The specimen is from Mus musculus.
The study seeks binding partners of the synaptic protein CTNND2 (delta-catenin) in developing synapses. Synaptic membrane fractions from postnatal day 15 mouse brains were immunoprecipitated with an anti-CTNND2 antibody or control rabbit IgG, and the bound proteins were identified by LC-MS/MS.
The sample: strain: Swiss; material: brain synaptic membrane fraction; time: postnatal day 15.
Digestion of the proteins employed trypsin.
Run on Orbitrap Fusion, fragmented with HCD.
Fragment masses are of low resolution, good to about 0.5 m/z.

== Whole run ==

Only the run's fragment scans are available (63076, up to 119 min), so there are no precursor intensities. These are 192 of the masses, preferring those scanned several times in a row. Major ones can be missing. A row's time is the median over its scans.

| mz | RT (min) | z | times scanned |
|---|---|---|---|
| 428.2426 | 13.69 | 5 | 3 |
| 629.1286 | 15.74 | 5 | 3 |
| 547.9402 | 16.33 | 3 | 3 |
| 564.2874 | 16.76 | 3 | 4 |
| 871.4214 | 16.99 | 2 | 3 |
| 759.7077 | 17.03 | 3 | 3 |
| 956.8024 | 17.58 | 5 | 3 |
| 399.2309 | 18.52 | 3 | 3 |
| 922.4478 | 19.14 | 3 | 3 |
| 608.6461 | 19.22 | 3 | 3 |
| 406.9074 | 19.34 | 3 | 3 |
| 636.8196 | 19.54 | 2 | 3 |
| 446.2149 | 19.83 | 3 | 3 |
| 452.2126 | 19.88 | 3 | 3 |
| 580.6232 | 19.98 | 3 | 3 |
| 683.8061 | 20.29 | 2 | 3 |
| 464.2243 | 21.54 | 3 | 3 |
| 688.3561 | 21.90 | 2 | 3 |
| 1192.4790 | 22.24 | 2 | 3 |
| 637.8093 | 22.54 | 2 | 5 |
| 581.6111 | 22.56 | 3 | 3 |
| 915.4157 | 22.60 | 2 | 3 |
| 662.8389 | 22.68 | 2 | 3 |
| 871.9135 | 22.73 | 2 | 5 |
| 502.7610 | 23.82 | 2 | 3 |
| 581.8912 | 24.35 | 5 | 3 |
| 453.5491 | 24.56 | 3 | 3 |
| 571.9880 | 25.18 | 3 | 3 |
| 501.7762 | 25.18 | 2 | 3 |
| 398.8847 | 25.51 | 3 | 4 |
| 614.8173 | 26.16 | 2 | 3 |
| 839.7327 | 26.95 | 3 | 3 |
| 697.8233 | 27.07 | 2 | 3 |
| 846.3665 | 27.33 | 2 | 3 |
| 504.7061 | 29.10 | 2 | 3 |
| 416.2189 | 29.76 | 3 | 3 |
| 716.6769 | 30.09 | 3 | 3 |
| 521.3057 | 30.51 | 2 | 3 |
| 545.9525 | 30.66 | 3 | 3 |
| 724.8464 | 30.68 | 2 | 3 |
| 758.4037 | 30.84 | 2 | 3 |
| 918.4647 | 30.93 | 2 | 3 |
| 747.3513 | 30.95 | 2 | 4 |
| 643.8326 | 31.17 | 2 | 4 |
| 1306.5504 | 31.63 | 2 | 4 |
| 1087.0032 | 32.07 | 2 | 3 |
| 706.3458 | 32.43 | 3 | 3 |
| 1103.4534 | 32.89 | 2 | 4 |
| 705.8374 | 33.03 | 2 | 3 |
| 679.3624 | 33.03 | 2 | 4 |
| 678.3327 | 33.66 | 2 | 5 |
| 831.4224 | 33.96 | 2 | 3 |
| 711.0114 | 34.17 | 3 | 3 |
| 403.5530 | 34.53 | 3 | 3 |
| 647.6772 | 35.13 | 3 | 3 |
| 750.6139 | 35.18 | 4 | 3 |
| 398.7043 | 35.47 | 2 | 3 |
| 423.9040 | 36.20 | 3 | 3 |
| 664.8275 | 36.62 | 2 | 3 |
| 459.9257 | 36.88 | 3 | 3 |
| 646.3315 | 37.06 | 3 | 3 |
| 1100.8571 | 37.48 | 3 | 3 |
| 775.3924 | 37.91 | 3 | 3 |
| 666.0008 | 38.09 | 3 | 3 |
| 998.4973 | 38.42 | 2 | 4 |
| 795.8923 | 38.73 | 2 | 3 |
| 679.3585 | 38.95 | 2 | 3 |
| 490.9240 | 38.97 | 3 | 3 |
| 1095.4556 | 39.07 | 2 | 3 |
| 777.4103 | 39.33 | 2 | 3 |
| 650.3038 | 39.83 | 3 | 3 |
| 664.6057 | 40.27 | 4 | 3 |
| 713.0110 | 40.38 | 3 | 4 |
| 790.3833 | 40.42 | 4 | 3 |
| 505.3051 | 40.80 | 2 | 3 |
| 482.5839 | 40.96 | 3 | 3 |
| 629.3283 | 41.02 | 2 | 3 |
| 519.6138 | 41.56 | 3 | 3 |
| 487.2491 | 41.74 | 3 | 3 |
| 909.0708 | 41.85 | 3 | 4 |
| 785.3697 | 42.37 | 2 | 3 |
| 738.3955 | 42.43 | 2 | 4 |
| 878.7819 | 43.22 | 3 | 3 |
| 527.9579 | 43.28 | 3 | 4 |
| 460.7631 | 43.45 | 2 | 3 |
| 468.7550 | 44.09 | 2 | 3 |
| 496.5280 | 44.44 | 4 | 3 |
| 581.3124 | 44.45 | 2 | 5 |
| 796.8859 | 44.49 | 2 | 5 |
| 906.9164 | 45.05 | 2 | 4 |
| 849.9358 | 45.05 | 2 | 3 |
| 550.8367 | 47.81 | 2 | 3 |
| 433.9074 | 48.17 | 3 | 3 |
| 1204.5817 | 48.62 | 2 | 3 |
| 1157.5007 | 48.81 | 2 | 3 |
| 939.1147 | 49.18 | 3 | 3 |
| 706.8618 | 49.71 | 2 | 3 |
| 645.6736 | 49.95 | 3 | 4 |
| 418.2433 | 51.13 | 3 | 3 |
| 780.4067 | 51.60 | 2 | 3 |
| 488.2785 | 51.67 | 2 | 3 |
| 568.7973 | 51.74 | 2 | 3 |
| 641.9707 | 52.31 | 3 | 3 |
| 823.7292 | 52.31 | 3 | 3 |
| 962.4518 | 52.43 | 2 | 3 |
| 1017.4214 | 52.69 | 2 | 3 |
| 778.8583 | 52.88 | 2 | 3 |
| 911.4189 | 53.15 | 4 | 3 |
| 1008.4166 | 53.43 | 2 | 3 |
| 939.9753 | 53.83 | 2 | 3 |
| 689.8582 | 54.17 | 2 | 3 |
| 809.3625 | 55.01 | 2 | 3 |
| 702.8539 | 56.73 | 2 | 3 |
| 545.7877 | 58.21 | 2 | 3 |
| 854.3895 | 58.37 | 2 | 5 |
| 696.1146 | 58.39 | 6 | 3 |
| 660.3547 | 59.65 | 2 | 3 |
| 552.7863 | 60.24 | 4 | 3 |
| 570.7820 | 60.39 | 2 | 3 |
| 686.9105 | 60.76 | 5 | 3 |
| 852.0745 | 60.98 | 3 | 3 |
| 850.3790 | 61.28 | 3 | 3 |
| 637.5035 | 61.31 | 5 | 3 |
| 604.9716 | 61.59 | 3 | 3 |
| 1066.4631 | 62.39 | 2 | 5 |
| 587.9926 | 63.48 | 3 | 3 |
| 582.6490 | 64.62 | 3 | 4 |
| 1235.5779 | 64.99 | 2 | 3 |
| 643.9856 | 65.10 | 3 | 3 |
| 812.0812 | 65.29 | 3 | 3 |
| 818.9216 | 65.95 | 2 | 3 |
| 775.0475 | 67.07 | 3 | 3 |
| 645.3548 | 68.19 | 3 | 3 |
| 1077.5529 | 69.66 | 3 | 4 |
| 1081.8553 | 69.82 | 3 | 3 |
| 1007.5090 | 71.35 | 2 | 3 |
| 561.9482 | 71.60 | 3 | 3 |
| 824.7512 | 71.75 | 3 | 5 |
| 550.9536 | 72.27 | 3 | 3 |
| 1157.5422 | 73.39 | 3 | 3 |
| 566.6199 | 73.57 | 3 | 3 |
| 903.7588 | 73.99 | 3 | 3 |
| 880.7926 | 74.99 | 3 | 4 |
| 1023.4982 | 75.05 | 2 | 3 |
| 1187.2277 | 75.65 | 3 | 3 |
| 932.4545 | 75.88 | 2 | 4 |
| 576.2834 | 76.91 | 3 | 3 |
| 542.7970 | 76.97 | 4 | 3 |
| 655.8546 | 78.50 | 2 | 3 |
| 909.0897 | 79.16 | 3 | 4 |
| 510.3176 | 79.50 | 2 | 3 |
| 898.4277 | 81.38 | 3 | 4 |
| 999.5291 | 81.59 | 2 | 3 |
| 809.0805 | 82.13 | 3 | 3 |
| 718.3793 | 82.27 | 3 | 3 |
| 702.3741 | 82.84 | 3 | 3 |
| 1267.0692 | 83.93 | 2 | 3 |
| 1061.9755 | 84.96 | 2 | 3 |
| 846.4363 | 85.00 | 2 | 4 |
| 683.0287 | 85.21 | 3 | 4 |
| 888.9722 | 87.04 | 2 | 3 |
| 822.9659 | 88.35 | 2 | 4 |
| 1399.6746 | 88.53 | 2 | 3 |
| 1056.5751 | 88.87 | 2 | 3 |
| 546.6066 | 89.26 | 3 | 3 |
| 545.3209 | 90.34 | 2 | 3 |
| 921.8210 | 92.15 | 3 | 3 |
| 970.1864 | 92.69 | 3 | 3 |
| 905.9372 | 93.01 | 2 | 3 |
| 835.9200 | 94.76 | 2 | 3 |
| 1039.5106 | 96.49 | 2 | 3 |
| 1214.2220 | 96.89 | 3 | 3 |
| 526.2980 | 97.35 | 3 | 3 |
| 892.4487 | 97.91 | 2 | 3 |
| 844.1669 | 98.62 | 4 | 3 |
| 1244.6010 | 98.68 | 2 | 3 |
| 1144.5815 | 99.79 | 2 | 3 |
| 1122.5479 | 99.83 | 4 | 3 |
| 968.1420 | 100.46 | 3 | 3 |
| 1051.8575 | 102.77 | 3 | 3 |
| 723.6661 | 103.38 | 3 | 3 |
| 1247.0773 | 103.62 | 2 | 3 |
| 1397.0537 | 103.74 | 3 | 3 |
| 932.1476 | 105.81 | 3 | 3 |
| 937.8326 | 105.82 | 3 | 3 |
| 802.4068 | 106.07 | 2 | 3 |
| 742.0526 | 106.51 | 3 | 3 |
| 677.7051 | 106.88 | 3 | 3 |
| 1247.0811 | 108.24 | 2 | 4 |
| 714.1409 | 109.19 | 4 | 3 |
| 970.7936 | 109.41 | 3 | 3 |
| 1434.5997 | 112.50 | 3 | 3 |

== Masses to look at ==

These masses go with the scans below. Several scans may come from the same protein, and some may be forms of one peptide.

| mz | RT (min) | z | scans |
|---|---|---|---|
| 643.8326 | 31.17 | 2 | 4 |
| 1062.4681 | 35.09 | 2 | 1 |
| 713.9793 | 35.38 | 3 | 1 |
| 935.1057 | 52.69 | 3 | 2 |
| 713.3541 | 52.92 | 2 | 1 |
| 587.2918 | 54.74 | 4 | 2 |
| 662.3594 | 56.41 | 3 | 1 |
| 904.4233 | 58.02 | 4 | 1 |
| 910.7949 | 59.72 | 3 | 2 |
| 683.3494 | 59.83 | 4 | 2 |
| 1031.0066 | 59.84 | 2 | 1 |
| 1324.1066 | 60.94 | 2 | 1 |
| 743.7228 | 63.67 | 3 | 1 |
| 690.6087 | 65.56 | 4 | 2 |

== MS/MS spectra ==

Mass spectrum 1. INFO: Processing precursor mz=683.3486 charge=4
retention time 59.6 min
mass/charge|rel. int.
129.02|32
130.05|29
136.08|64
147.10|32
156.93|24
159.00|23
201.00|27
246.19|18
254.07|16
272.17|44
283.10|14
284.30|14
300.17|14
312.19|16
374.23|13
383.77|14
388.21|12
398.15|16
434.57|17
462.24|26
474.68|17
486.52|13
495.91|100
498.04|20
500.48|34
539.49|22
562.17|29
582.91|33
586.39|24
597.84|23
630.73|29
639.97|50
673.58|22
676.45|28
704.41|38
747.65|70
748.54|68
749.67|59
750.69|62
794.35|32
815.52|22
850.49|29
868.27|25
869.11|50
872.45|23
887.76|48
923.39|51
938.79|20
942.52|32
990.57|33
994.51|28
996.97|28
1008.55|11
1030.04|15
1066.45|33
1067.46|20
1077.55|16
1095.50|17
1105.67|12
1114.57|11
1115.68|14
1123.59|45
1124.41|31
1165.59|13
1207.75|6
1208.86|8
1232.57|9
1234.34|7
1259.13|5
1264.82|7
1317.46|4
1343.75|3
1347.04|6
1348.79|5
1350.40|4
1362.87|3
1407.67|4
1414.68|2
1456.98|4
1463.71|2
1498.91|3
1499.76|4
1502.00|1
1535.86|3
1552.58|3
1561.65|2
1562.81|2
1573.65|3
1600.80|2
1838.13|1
Peak assignments: 747.65: y14^2; 136.08: imm Y; 923.39: b7; 869.11: y16^2; 639.97: y12^2; 1123.59: b9; 704.41: y13^2; 582.91: y11^2; 129.02: y1-H2O; 147.10: y1; 794.35: b6; 1124.41: b9 isotope; 562.17: b9^2; 850.49: y8-NH3; 994.51: b8; 462.24: b7^2; 586.39: y5; 673.58: y6; 539.49: y10^2; 498.04: b8^2; 246.19: y2; 434.57: y8^2; 1095.50: a9; 1077.55: y10; 398.15: b6^2; 374.23: y3; 1234.34: b22-H2O^2; 1407.67: y13
Top candidate: FERPTYEAELSENSPIGHSVIQVK
Estimated probability: 99%
Source protein: Protocadherin 1 (Pcdh1, F7BJK1)

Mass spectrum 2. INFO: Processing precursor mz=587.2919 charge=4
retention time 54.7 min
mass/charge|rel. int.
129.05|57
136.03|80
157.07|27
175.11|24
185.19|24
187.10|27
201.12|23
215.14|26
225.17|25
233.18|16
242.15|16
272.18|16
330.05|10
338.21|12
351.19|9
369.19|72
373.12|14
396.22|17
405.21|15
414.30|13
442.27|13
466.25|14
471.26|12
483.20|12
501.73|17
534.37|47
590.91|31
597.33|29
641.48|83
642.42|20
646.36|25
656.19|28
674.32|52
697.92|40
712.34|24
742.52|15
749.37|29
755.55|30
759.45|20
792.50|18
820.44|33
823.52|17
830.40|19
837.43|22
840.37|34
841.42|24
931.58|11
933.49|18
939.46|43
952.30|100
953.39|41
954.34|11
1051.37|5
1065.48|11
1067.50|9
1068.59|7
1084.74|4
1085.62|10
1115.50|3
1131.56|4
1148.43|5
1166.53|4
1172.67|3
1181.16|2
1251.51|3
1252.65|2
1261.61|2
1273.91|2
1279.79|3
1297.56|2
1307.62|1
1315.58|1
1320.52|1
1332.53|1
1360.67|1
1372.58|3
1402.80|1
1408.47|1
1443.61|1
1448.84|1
Peak assignments: 952.30: b7; 641.48: y12^2; 136.03: imm Y; 369.19: y3; 674.32: b5; 534.37: y10^2; 939.46: y9; 953.39: b7 isotope; 697.92: y13^2; 840.37: y8; 590.91: y11^2; 755.55: y14^2; 597.33: y6; 656.19: b5-H2O; 157.07: y1-H2O; 175.11: y1; 712.34: y7; 841.42: y8 isotope; 185.19: y3^2; 837.43: b6 or y15^2; 242.15: y4^2; 272.18: y2; 466.25: y4-NH3; 483.20: y4; 1065.48: b8; 1067.50: y10; 351.19: y3-H2O; 1068.59: y10 isotope; 1148.43: b9-H2O; 1166.53: b9; 1261.61: b10-H2O
Top candidate: ERWDSYDLTIKVQDGGNPPR
Estimated probability: 99%
Source protein: Protocadherin 1 (Pcdh1, F7BJK1)

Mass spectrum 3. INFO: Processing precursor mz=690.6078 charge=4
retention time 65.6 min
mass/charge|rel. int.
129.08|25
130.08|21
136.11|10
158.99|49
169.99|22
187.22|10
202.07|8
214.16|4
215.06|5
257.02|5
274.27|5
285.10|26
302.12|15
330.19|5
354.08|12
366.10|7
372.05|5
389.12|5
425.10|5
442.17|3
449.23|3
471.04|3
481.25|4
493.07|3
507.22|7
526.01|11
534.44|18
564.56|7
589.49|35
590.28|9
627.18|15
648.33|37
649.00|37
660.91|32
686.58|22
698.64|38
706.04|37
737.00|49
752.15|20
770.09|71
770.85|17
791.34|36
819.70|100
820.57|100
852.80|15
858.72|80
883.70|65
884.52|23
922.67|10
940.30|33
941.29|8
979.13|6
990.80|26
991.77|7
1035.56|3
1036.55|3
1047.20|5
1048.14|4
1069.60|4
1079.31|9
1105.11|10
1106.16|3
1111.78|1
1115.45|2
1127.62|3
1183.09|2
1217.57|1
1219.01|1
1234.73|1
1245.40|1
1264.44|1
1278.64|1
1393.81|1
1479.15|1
Peak assignments: 820.57: y23^3; 819.70: y16^2; 858.72: y24^3; 770.09: y15^2; 883.70: y17^2; 158.99: imm W; 737.00: y21^3; 698.64: y20^3; 706.04: y14^2; 648.33: y13^2; 791.34: y22^3; 589.49: y17^3; 940.30: y18^2; 660.91: y19^3; 990.80: y19^2; 285.10: b2-NH3; 534.44: y10^2; 302.12: b2; 852.80: y24-H2O^3 or y24-NH3^3; 627.18: y18^3; 136.11: imm Y; 389.12: b3; 1047.20: y20^2; 274.27: a2; 471.04: y14^3
Top candidate: WDSYDLTIKVQDGGNPPRASSALLR
Estimated probability: 99%
Source protein: Protocadherin 1 (Pcdh1, F7BJK1)

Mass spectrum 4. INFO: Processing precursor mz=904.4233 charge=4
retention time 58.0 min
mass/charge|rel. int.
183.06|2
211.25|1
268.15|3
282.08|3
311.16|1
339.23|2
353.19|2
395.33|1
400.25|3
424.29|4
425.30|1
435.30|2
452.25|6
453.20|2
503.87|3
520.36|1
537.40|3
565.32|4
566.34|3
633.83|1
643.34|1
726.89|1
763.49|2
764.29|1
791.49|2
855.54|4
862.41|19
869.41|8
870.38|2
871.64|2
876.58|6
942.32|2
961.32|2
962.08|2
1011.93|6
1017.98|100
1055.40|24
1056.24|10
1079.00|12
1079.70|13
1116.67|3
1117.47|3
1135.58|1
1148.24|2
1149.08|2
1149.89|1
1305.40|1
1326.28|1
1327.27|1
Peak assignments: 1055.40: y28^3; 1079.00: y29^3; 869.41: y8; 1011.93: y19^2; 452.25: b5; 424.29: a5; 565.32: b6; 855.54: y16^2; 268.15: b3; 503.87: y9^2; 537.40: a6; 1116.67: y30^3; 400.25: y4; 870.38: y8 isotope; 763.49: a8; 353.19: a4; 961.32: y18^2; 791.49: b8; 453.20: b5 isotope; 643.34: y6
Top candidate: LGPLALPEDHYERTTPDGSIGEMEHPENEPAGR
Estimated probability: 98%
Source protein: a variant or close relative of Protocadherin 1 (Pcdh1, F7BJK1)

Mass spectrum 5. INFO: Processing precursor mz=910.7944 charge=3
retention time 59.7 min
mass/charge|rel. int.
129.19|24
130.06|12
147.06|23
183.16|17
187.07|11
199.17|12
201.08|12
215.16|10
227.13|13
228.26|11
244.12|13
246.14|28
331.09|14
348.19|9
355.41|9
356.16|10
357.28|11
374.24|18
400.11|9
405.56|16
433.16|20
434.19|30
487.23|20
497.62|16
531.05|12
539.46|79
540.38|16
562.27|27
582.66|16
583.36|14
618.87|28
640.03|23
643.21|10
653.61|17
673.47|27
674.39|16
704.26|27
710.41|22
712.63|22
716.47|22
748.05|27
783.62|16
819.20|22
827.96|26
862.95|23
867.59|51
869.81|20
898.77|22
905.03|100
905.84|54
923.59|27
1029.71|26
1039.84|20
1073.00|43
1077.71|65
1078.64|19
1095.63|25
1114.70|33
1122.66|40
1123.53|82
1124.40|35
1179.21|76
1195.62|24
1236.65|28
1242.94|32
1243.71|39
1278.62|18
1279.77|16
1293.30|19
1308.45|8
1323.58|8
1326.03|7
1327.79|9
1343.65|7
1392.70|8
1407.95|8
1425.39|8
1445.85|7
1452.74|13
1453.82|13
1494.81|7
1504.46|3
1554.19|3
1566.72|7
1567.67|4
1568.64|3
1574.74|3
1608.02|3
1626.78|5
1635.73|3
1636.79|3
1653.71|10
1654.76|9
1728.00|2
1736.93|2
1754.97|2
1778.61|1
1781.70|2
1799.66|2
Same neutral mass as scan 1, at another charge and at about the same time. Recurring here: that scan's y3, y6, y8^2, y10, y10^2, y12^2, y13 and y14^2.
Peak assignments: 1123.53: b9; 539.46: y10^2; 1179.21: b21^2; 1077.71: y10; 867.59: y8; 1073.00: b19^2; 1122.66: b20^2; 1124.40: b9 isotope; 1242.94: b22^2; 434.19: y8^2; 1236.65: b10; 618.87: b10^2; 246.14: y2; 748.05: y14^2; 562.27: b9^2; 923.59: b16-H2O^2 or b7; 673.47: y6; 1029.71: b18^2; 129.19: y1-H2O; 640.03: y12^2; 147.06: y1; 487.23: y4; 433.16: b3; 1078.64: y10 isotope; 374.24: y3; 1452.74: b12; 1453.82: b12 isotope; 357.28: y3-NH3; 1653.71: b14; 1654.76: b14 isotope; 1407.95: y13; 1323.58: b11; 1566.72: b13; 1494.81: y14; 1567.67: b13 isotope; 1635.73: b14-H2O; 1608.02: y15; 1736.93: y16
Top candidate: FERPTYEAELSENSPIGHSVIQVK
Estimated probability: 99%
Source protein: Protocadherin 1 (Pcdh1, F7BJK1)

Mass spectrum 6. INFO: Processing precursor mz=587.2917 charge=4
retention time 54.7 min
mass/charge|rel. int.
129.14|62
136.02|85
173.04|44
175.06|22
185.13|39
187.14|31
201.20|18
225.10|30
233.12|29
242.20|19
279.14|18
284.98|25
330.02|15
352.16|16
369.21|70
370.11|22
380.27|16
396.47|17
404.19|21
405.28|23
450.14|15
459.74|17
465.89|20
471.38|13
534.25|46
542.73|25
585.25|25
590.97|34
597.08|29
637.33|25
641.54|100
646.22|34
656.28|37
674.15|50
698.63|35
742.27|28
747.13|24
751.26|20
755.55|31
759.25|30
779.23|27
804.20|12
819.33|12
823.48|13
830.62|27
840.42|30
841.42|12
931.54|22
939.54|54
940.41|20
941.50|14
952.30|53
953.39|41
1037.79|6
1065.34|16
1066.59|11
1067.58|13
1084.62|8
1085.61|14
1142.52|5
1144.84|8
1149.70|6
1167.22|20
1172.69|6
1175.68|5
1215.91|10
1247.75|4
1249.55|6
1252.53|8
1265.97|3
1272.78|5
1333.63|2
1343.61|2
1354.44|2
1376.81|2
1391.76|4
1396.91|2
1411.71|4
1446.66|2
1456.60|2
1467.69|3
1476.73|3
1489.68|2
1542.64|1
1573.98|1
Same precursor as scan 2 and at about the same time. Recurring here: scan 2's y6, y8, y9, y10, y10^2, y11^2, y12^2 and y14^2.
Peak assignments: 641.54: y12^2; 136.02: imm Y; 369.21: y3; 939.54: y9; 952.30: b7; 674.15: b5; 534.25: y10^2; 953.39: b7 isotope; 185.13: y3^2; 656.28: b5-H2O; 590.97: y11^2; 755.55: y14^2; 840.42: y8; 597.08: y6; 175.06: y1; 370.11: y3 isotope; 465.89: y13^3; 940.41: y9 isotope; 242.20: y4^2; 1065.34: b8; 352.16: y3-NH3; 1067.58: y10; 819.33: b6-H2O; 841.42: y8 isotope; 1037.79: b18^2; 1376.81: y13-H2O; 1489.68: b12-NH3
Top candidate: ERWDSYDLTIKVQDGGNPPR
Estimated probability: 99%
Source protein: Protocadherin 1 (Pcdh1, F7BJK1)

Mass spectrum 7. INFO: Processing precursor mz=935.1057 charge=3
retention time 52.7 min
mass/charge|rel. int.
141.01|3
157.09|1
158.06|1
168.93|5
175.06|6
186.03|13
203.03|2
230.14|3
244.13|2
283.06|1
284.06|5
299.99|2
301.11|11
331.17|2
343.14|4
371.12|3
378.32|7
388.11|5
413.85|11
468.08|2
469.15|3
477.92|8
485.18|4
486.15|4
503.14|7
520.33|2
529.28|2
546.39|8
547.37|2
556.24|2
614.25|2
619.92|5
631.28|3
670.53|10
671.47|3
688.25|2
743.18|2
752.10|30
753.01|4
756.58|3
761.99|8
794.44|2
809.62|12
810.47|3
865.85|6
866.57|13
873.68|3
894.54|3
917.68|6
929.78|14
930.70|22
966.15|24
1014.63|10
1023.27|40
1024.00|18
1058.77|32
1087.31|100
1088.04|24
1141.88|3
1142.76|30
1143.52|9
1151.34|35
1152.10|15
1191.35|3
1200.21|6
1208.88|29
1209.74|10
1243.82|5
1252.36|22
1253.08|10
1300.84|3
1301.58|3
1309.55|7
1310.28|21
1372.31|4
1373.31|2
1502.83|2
Peak assignments: 1087.31: y19^2; 1023.27: y17^2; 1151.34: y20^2; 1058.77: y18^2; 752.10: y12^2; 1208.88: y21^2; 966.15: y16^2; 1252.36: y22^2; 930.70: y15^2; 186.03: b2; 809.62: y13^2; 301.11: b3; 413.85: y7^2; 670.53: y11^2; 546.39: y9^2; 477.92: y8^2; 1309.55: y23^2; 503.14: b5; 378.32: y6^2; 175.06: y1; 865.85: y14^2; 388.11: b4; 284.06: b3-NH3; 619.92: y10^2; 486.15: b5-NH3; 485.18: b5-H2O; 371.12: b4-NH3; 631.28: b6; 1301.58: b13; 1502.83: y12; 331.17: y2; 688.25: b7; 614.25: b6-NH3; 529.28: y4; 157.09: y1-H2O
Top candidate: ANDSDQGANAEIDYTFHQAPEVVRR
Estimated probability: 99%
Source protein: Protocadherin 1 (Pcdh1, F7BJK1)

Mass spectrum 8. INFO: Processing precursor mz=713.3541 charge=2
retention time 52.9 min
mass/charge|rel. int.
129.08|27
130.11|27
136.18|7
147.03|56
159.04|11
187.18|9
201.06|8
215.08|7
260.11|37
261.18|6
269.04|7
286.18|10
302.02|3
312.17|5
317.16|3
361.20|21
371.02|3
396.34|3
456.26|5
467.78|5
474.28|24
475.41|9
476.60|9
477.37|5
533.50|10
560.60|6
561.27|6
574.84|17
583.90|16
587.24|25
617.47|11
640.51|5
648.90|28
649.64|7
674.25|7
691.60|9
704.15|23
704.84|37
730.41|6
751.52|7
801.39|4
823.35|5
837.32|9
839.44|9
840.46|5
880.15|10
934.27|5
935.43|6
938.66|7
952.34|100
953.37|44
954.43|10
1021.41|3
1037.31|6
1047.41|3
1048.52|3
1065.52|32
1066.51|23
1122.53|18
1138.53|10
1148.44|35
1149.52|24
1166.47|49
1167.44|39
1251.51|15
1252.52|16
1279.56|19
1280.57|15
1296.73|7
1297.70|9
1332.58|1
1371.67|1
Relative to scan 6, this peptide measures about 920.44 Da lighter. Recurring here: that scan's b5, b7 and b8. Moved by the same mass: scan 6's y10 to 147.03 (y1 here).
Peak assignments: 952.34: b7; 147.03: y1; 1166.47: b9; 953.37: b7 isotope; 1167.44: b9 isotope; 260.11: y2; 1148.44: b9-H2O; 1065.52: b8; 648.90: y10^2; 129.08: y1-H2O; 587.24: b4; 1149.52: b9-H2O isotope; 474.28: y4; 1066.51: b8 isotope; 704.15: precursor-H2O^2; 361.20: y3; 1279.56: b10; 1122.53: y9-H2O; 583.90: b9^2; 1280.57: b10 isotope; 159.04: imm W; 286.18: b2; 954.43: y8; 837.32: b6; 839.44: y7; 475.41: y4 isotope; 136.18: imm Y; 674.25: b5; 269.04: b2-NH3; 1296.73: y10; 935.43: b7-NH3; 840.46: y7 isotope; 456.26: y4-H2O; 934.27: b7-H2O; 1048.52: b8-NH3; 1047.41: b8-H2O
Top candidate: ERWDSYDLTIK
Estimated probability: 99%
Source protein: Protocadherin 1 (Pcdh1, F7BJK1)

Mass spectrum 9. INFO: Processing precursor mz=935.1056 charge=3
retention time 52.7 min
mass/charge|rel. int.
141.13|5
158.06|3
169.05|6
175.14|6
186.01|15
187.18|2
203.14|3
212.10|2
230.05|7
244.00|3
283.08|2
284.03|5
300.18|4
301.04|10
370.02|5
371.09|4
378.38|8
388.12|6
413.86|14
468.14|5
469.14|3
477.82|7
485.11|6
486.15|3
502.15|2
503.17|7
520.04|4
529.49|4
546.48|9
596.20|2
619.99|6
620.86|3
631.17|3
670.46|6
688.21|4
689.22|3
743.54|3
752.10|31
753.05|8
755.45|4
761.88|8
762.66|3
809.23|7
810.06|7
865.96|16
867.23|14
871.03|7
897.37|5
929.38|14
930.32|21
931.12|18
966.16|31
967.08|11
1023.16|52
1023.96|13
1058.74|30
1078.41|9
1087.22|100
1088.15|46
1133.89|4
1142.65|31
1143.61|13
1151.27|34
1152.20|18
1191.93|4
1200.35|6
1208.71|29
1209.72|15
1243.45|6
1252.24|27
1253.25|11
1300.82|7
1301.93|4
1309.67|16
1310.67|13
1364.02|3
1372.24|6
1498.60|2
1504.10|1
Same precursor as scan 7 and at about the same time. The peaks in common include scan 7's y16^2, y17^2, y18^2, y19^2, y20^2, y21^2, y22^2 and y23^2.
Peak assignments: 1087.22: y19^2; 1023.16: y17^2; 1151.27: y20^2; 752.10: y12^2; 966.16: y16^2; 1058.74: y18^2; 1208.71: y21^2; 1252.24: y22^2; 930.32: y15^2; 865.96: y14^2; 1309.67: y23^2; 186.01: b2; 929.38: precursor-H2O^3; 413.86: y7^2; 301.04: b3; 546.48: y9^2; 1078.41: y19-H2O^2 or y19-NH3^2; 378.38: y6^2; 477.82: y8^2; 503.17: b5; 619.99: y10^2; 175.14: y1; 388.12: b4; 485.11: b5-H2O; 169.05: b2-NH3; 284.03: b3-NH3; 755.45: y6; 529.49: y4; 688.21: b7; 631.17: b6; 283.08: b3-H2O
Top candidate: ANDSDQGANAEIDYTFHQAPEVVRR
Estimated probability: 99%
Source protein: Protocadherin 1 (Pcdh1, F7BJK1)

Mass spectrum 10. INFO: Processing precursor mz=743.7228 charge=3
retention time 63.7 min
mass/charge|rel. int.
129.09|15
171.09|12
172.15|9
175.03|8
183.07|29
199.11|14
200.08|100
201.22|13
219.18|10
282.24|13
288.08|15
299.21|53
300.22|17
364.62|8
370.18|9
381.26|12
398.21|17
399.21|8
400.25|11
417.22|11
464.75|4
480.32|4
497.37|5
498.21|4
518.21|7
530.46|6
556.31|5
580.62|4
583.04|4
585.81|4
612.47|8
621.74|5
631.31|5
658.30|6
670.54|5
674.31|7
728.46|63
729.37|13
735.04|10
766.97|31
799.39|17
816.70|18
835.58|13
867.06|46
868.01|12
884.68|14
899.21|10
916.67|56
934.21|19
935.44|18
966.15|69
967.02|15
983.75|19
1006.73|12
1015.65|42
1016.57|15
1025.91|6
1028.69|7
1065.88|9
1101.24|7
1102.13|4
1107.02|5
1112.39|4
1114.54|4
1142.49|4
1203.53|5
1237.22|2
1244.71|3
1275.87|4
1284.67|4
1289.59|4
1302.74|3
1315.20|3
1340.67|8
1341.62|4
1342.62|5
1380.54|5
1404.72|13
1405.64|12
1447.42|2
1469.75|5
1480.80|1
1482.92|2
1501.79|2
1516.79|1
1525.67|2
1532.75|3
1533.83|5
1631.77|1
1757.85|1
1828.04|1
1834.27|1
Peak assignments: 200.08: b2; 966.15: y17^2; 728.46: y6; 916.67: y16^2; 299.21: b3; 867.06: y15^2; 1015.65: y18^2; 766.97: y13^2; 183.07: b2-NH3; 816.70: y14^2; 398.21: b4; 799.39: y7; 288.08: y2; 282.24: b3-NH3; 729.37: y6 isotope; 1404.72: y12; 1405.64: y12 isotope; 1006.73: y18-H2O^2; 381.26: b4-NH3; 417.22: y3; 400.25: y7^2 or y3-NH3; 370.18: a4; 364.62: y6^2; 175.03: y1; 530.46: y4; 631.31: y5; 497.37: b5; 1142.49: y10; 480.32: b5-NH3; 1289.59: y11; 1532.75: y13; 1501.79: b14; 1631.77: y14
Top candidate: AQVVVTVKDM[Oxidation]NDNAPTIEIR
Estimated probability: 99%
Source protein: Protocadherin 1 (Pcdh1, F7BJK1)

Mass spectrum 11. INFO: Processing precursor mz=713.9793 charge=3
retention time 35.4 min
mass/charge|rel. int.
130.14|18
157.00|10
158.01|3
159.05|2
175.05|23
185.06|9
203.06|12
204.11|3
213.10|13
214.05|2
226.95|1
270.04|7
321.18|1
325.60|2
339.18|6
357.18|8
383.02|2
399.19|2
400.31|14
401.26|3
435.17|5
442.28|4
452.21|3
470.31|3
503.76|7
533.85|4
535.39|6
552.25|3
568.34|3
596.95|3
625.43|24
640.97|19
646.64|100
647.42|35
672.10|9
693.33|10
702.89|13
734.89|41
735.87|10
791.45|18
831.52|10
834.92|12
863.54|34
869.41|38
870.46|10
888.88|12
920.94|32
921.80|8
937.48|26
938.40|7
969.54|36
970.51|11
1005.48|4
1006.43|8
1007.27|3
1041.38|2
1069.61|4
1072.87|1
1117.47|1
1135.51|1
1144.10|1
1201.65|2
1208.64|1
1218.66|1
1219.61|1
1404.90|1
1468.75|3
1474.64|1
Peak assignments: 646.64: y18^3; 734.89: y13^2; 869.41: y8; 969.54: y18^2; 863.54: y16^2; 920.94: y17^2; 625.43: y6-H2O; 175.05: y1 or a2; 791.45: y14^2; 400.31: y4; 203.06: b2; 834.92: y15^2; 157.00: y1-H2O; 870.46: y8 isotope; 672.10: b7; 185.06: b2-H2O; 1006.43: y9; 435.17: y8^2; 1005.48: b10; 1468.75: y13; 401.26: y4 isotope; 1007.27: y9 isotope; 1135.51: y10
Top candidate: TTPDGSIGEM[Oxidation]EHPENEPAGR
Estimated probability: 99%
Source protein: a variant or close relative of Protocadherin 1 (Pcdh1, F7BJK1)

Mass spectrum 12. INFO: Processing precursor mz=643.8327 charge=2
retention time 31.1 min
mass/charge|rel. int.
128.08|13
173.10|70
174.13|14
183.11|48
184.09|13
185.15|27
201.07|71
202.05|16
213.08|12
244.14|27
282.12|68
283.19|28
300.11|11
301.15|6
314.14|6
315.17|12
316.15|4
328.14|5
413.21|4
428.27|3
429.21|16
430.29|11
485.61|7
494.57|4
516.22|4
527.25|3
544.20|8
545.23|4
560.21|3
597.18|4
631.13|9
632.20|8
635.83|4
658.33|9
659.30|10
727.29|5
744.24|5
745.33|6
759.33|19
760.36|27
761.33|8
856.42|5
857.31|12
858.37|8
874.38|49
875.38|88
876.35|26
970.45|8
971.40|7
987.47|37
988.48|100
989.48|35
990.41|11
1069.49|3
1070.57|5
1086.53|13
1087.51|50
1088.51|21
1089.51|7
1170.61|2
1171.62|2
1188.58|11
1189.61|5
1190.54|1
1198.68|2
Peak assignments: 201.07: b2; 173.10: a2; 282.12: b3-H2O; 874.38: y8; 183.11: b2-H2O; 987.47: y9; 244.14: y2; 759.33: y7; 429.21: y4; 1086.53: y10; 315.17: y3; 857.31: y8-NH3; 300.11: b3; 658.33: y6; 544.20: y5; 970.45: y9-NH3; 856.42: y8-H2O; 413.21: b4; 527.25: y5-NH3; 1069.49: y10-NH3; 1170.61: y11-NH3
Top candidate: VTVLDTNDNAPK
Estimated probability: 99%
Source protein: Protocadherin 1 (Pcdh1, F7BJK1)

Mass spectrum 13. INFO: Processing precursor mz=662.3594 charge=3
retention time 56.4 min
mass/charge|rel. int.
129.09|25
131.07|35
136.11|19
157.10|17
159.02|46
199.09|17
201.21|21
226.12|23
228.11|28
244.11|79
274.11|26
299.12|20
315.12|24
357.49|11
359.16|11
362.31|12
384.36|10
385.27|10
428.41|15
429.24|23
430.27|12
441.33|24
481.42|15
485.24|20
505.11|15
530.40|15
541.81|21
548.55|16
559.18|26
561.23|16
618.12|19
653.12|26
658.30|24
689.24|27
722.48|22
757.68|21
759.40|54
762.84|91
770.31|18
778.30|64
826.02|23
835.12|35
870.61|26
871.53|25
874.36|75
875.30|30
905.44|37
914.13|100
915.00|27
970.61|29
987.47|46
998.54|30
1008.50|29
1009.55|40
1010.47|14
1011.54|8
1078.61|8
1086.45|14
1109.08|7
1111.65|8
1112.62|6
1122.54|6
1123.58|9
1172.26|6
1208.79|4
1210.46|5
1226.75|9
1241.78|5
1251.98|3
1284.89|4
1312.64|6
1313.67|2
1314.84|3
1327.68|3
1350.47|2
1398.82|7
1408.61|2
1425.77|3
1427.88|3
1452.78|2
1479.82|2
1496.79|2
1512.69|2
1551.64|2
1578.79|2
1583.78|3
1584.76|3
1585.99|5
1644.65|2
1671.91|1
Relative to scan 12, the neutral mass is about 698.41 Da heavier. Shared peaks include that scan's y2, y3, y4, y6, y7, y8, y9 and y10. Moved by the same mass: that scan's b3 to 998.54 (b10 here), b4 to 1111.65 (b11 here).
Peak assignments: 914.13: y17^2; 244.11: y2; 874.36: y8; 778.30: y14^2; 759.40: y7; 159.02: b2; 987.47: y9; 131.07: a2; 835.12: y15^2; 875.30: y8 isotope; 998.54: b10; 228.11: b3-H2O; 870.61: y16^2; 129.09: y1-H2O; 441.33: b9-H2O^2; 315.12: y3; 658.30: y6; 226.12: y2-H2O; 429.24: y4; 826.02: y15-H2O^2; 485.24: y9-H2O^2; 299.12: b4-H2O; 1086.45: y10; 1226.75: b12; 1111.65: b11; 1112.62: b11 isotope; 1208.79: b12-H2O; 1327.68: b13; 1425.77: y13-NH3
Top candidate: ASSALLRVTVLDTNDNAPK
Estimated probability: 99%
Source protein: Protocadherin 1 (Pcdh1, F7BJK1)

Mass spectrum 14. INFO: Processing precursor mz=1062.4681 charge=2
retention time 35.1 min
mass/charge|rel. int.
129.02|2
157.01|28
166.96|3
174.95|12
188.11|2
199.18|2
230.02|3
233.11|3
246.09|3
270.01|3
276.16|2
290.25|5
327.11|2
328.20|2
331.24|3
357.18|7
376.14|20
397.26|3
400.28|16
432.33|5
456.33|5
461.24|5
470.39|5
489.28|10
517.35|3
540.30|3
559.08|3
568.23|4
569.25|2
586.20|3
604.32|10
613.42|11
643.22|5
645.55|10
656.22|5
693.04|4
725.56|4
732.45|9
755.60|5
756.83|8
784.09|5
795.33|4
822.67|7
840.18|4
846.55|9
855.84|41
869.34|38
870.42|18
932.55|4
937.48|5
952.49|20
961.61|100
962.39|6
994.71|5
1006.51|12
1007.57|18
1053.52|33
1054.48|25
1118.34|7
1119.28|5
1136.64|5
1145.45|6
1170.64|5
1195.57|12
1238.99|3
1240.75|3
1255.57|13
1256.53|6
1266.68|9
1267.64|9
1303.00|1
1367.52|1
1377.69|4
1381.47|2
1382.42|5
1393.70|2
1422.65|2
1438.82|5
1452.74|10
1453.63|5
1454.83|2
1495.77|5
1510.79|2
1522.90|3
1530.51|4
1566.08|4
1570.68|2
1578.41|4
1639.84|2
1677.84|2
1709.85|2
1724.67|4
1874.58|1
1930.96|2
Relative to scan 11, the neutral mass is about 15.99 Da lighter. Recurring here: scan 11's y4, y8 and y9. Shifted by that mass, divided by the ion's charge: scan 11's y13 to 1452.74, y16^2 to 855.84, y18^2 to 961.61.
Peak assignments: 961.61: y18^2; 855.84: y16^2; 869.34: y8; 1053.52: precursor-H2O^2; 157.01: y1-H2O; 952.49: y18-H2O^2; 870.42: y8 isotope; 400.28: y4; 1255.57: b12; 174.95: y1 or a2; 1006.51: y9; 1452.74: y13; 1266.68: y11; 846.55: y16-H2O^2; 732.45: b14-H2O^2; 1256.53: b12 isotope; 643.22: y6; 1724.67: b16; 1377.69: y12-H2O; 397.26: b4-H2O; 1709.85: y16
Top candidate: TTPDGSIGEMEHPENEPAGR
Estimated probability: 99%
Source protein: a variant or close relative of Protocadherin 1 (Pcdh1, F7BJK1)

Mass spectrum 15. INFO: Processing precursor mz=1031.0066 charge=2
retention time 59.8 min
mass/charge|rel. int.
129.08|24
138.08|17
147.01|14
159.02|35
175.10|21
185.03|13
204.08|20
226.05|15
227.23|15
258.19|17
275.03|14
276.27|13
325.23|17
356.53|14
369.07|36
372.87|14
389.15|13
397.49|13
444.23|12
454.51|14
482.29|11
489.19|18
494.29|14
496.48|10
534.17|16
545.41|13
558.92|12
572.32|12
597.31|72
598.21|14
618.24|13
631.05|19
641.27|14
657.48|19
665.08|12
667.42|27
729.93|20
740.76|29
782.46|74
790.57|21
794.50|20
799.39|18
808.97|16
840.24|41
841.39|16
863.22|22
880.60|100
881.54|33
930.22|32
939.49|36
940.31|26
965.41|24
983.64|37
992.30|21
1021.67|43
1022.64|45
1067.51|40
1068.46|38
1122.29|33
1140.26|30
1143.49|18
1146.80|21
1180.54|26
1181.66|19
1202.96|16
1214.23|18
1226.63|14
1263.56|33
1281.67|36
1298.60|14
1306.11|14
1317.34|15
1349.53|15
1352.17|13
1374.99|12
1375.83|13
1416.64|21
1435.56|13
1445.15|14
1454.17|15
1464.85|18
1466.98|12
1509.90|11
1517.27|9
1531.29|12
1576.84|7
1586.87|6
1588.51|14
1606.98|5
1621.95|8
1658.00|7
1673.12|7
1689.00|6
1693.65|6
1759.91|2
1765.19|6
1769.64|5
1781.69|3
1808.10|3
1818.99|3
Relative to scan 6, the neutral mass is about 285.14 Da lighter. The peaks in common include scan 6's y1, y3, y6, y8, y9, y10 and y12^2. Moved by the same mass: scan 6's b5 to 389.15 (b3 here), b7 to 667.42 (b5 here).
Peak assignments: 880.60: y16^2; 597.31: y6; 1021.67: precursor-H2O^2; 840.24: y8; 1067.51: y10; 1281.67: y12; 939.49: y9; 369.07: y3; 1122.29: b9; 667.42: b5; 940.31: y9 isotope; 1180.54: y11; 863.22: b7-H2O; 175.10: y1; 1181.66: y11 isotope; 1464.85: b12; 841.39: y8 isotope; 534.17: b4-H2O; 1349.53: b11; 598.21: y6 isotope; 641.27: y12^2; 389.15: b3; 1509.90: y14; 1759.91: y16
Top candidate: WDSYDLTIKVQDGGNPPR
Estimated probability: 99%
Source protein: Protocadherin 1 (Pcdh1, F7BJK1)

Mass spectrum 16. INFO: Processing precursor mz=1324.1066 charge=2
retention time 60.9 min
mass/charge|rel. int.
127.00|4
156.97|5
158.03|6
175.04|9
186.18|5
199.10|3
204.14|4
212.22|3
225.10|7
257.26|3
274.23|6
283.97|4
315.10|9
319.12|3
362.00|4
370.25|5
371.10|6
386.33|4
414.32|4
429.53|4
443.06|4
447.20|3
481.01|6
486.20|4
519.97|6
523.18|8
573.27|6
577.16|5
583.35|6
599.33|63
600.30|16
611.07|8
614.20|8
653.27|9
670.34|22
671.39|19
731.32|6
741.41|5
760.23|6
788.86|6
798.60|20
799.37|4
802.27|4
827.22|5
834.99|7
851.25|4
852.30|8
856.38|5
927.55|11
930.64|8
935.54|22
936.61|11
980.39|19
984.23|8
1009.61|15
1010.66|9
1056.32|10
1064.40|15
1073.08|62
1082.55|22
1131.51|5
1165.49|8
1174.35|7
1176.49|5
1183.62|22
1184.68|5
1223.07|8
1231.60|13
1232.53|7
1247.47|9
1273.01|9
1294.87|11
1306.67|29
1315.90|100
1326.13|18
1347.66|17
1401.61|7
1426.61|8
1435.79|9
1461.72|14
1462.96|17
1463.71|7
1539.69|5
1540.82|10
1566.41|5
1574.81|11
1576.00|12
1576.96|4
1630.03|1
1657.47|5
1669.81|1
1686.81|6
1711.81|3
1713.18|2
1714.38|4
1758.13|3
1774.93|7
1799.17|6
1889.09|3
Relative to scan 9, this peptide measures about 156.10 Da lighter. The peaks in common include scan 9's b2 and y1. Shifted by that mass, divided by the ion's charge: that scan's y6 to 599.33 (y5 here), y20^2 to 1073.08 (y19^2 here), y23^2 to 1231.60 (y22^2 here).
Peak assignments: 599.33: y5; 1073.08: y19^2; 670.34: y6; 1183.62: y10; 935.54: y8; 1082.55: y9; 798.60: y7; 980.39: y17^2 or b18-H2O^2; 600.30: y5 isotope; 1461.72: y12; 1231.60: y22^2; 1576.00: y13 isotope; 1574.81: y13; 936.61: y8 isotope; 1056.32: b11-NH3; 175.04: y1; 653.27: y6-NH3; 614.20: b6-NH3; 1774.93: y15; 274.23: y2; 371.10: b4-NH3; 1686.81: y14-NH3; 1184.68: y10 isotope; 741.41: b8-H2O; 370.25: b4-H2O; 186.18: b2; 856.38: b9-NH3; 486.20: b5-NH3; 283.97: b3-NH3; 257.26: y2-NH3
Top candidate: ANDSDQGANAEIDYTFHQAPEVVR
Estimated probability: 99%
Source protein: Protocadherin 1 (Pcdh1, F7BJK1)

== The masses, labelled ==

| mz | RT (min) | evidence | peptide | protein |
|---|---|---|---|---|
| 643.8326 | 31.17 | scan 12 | VTVLDTNDNAPK | Pcdh1 |
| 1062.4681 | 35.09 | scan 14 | TTPDGSIGEMEHPENEPAGR | a variant or close relative of Pcdh1 |
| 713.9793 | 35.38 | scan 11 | TTPDGSIGEM[Oxidation]EHPENEPAGR | a variant or close relative of Pcdh1 |
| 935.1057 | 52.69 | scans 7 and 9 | ANDSDQGANAEIDYTFHQAPEVVRR | Pcdh1 |
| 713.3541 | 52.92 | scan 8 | ERWDSYDLTIK | Pcdh1 |
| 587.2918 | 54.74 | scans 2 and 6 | ERWDSYDLTIKVQDGGNPPR | Pcdh1 |
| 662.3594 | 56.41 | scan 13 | ASSALLRVTVLDTNDNAPK | Pcdh1 |
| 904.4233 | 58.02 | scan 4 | LGPLALPEDHYERTTPDGSIGEMEHPENEPAGR | a variant or close relative of Pcdh1 |
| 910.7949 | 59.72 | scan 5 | FERPTYEAELSENSPIGHSVIQVK | Pcdh1 |
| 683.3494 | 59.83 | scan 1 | FERPTYEAELSENSPIGHSVIQVK | Pcdh1 |
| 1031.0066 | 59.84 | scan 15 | WDSYDLTIKVQDGGNPPR | Pcdh1 |
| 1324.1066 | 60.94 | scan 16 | ANDSDQGANAEIDYTFHQAPEVVR | Pcdh1 |
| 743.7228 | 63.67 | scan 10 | AQVVVTVKDM[Oxidation]NDNAPTIEIR | Pcdh1 |
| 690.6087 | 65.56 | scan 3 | WDSYDLTIKVQDGGNPPRASSALLR | Pcdh1 |

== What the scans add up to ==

- Scans 1, 2, 3, 4, 5, 6, 7, 8, 9, 10, 11, 12, 13, 14, 15 and 16: 12 peptides of Protocadherin 1 (Pcdh1, F7BJK1) or of its close relatives.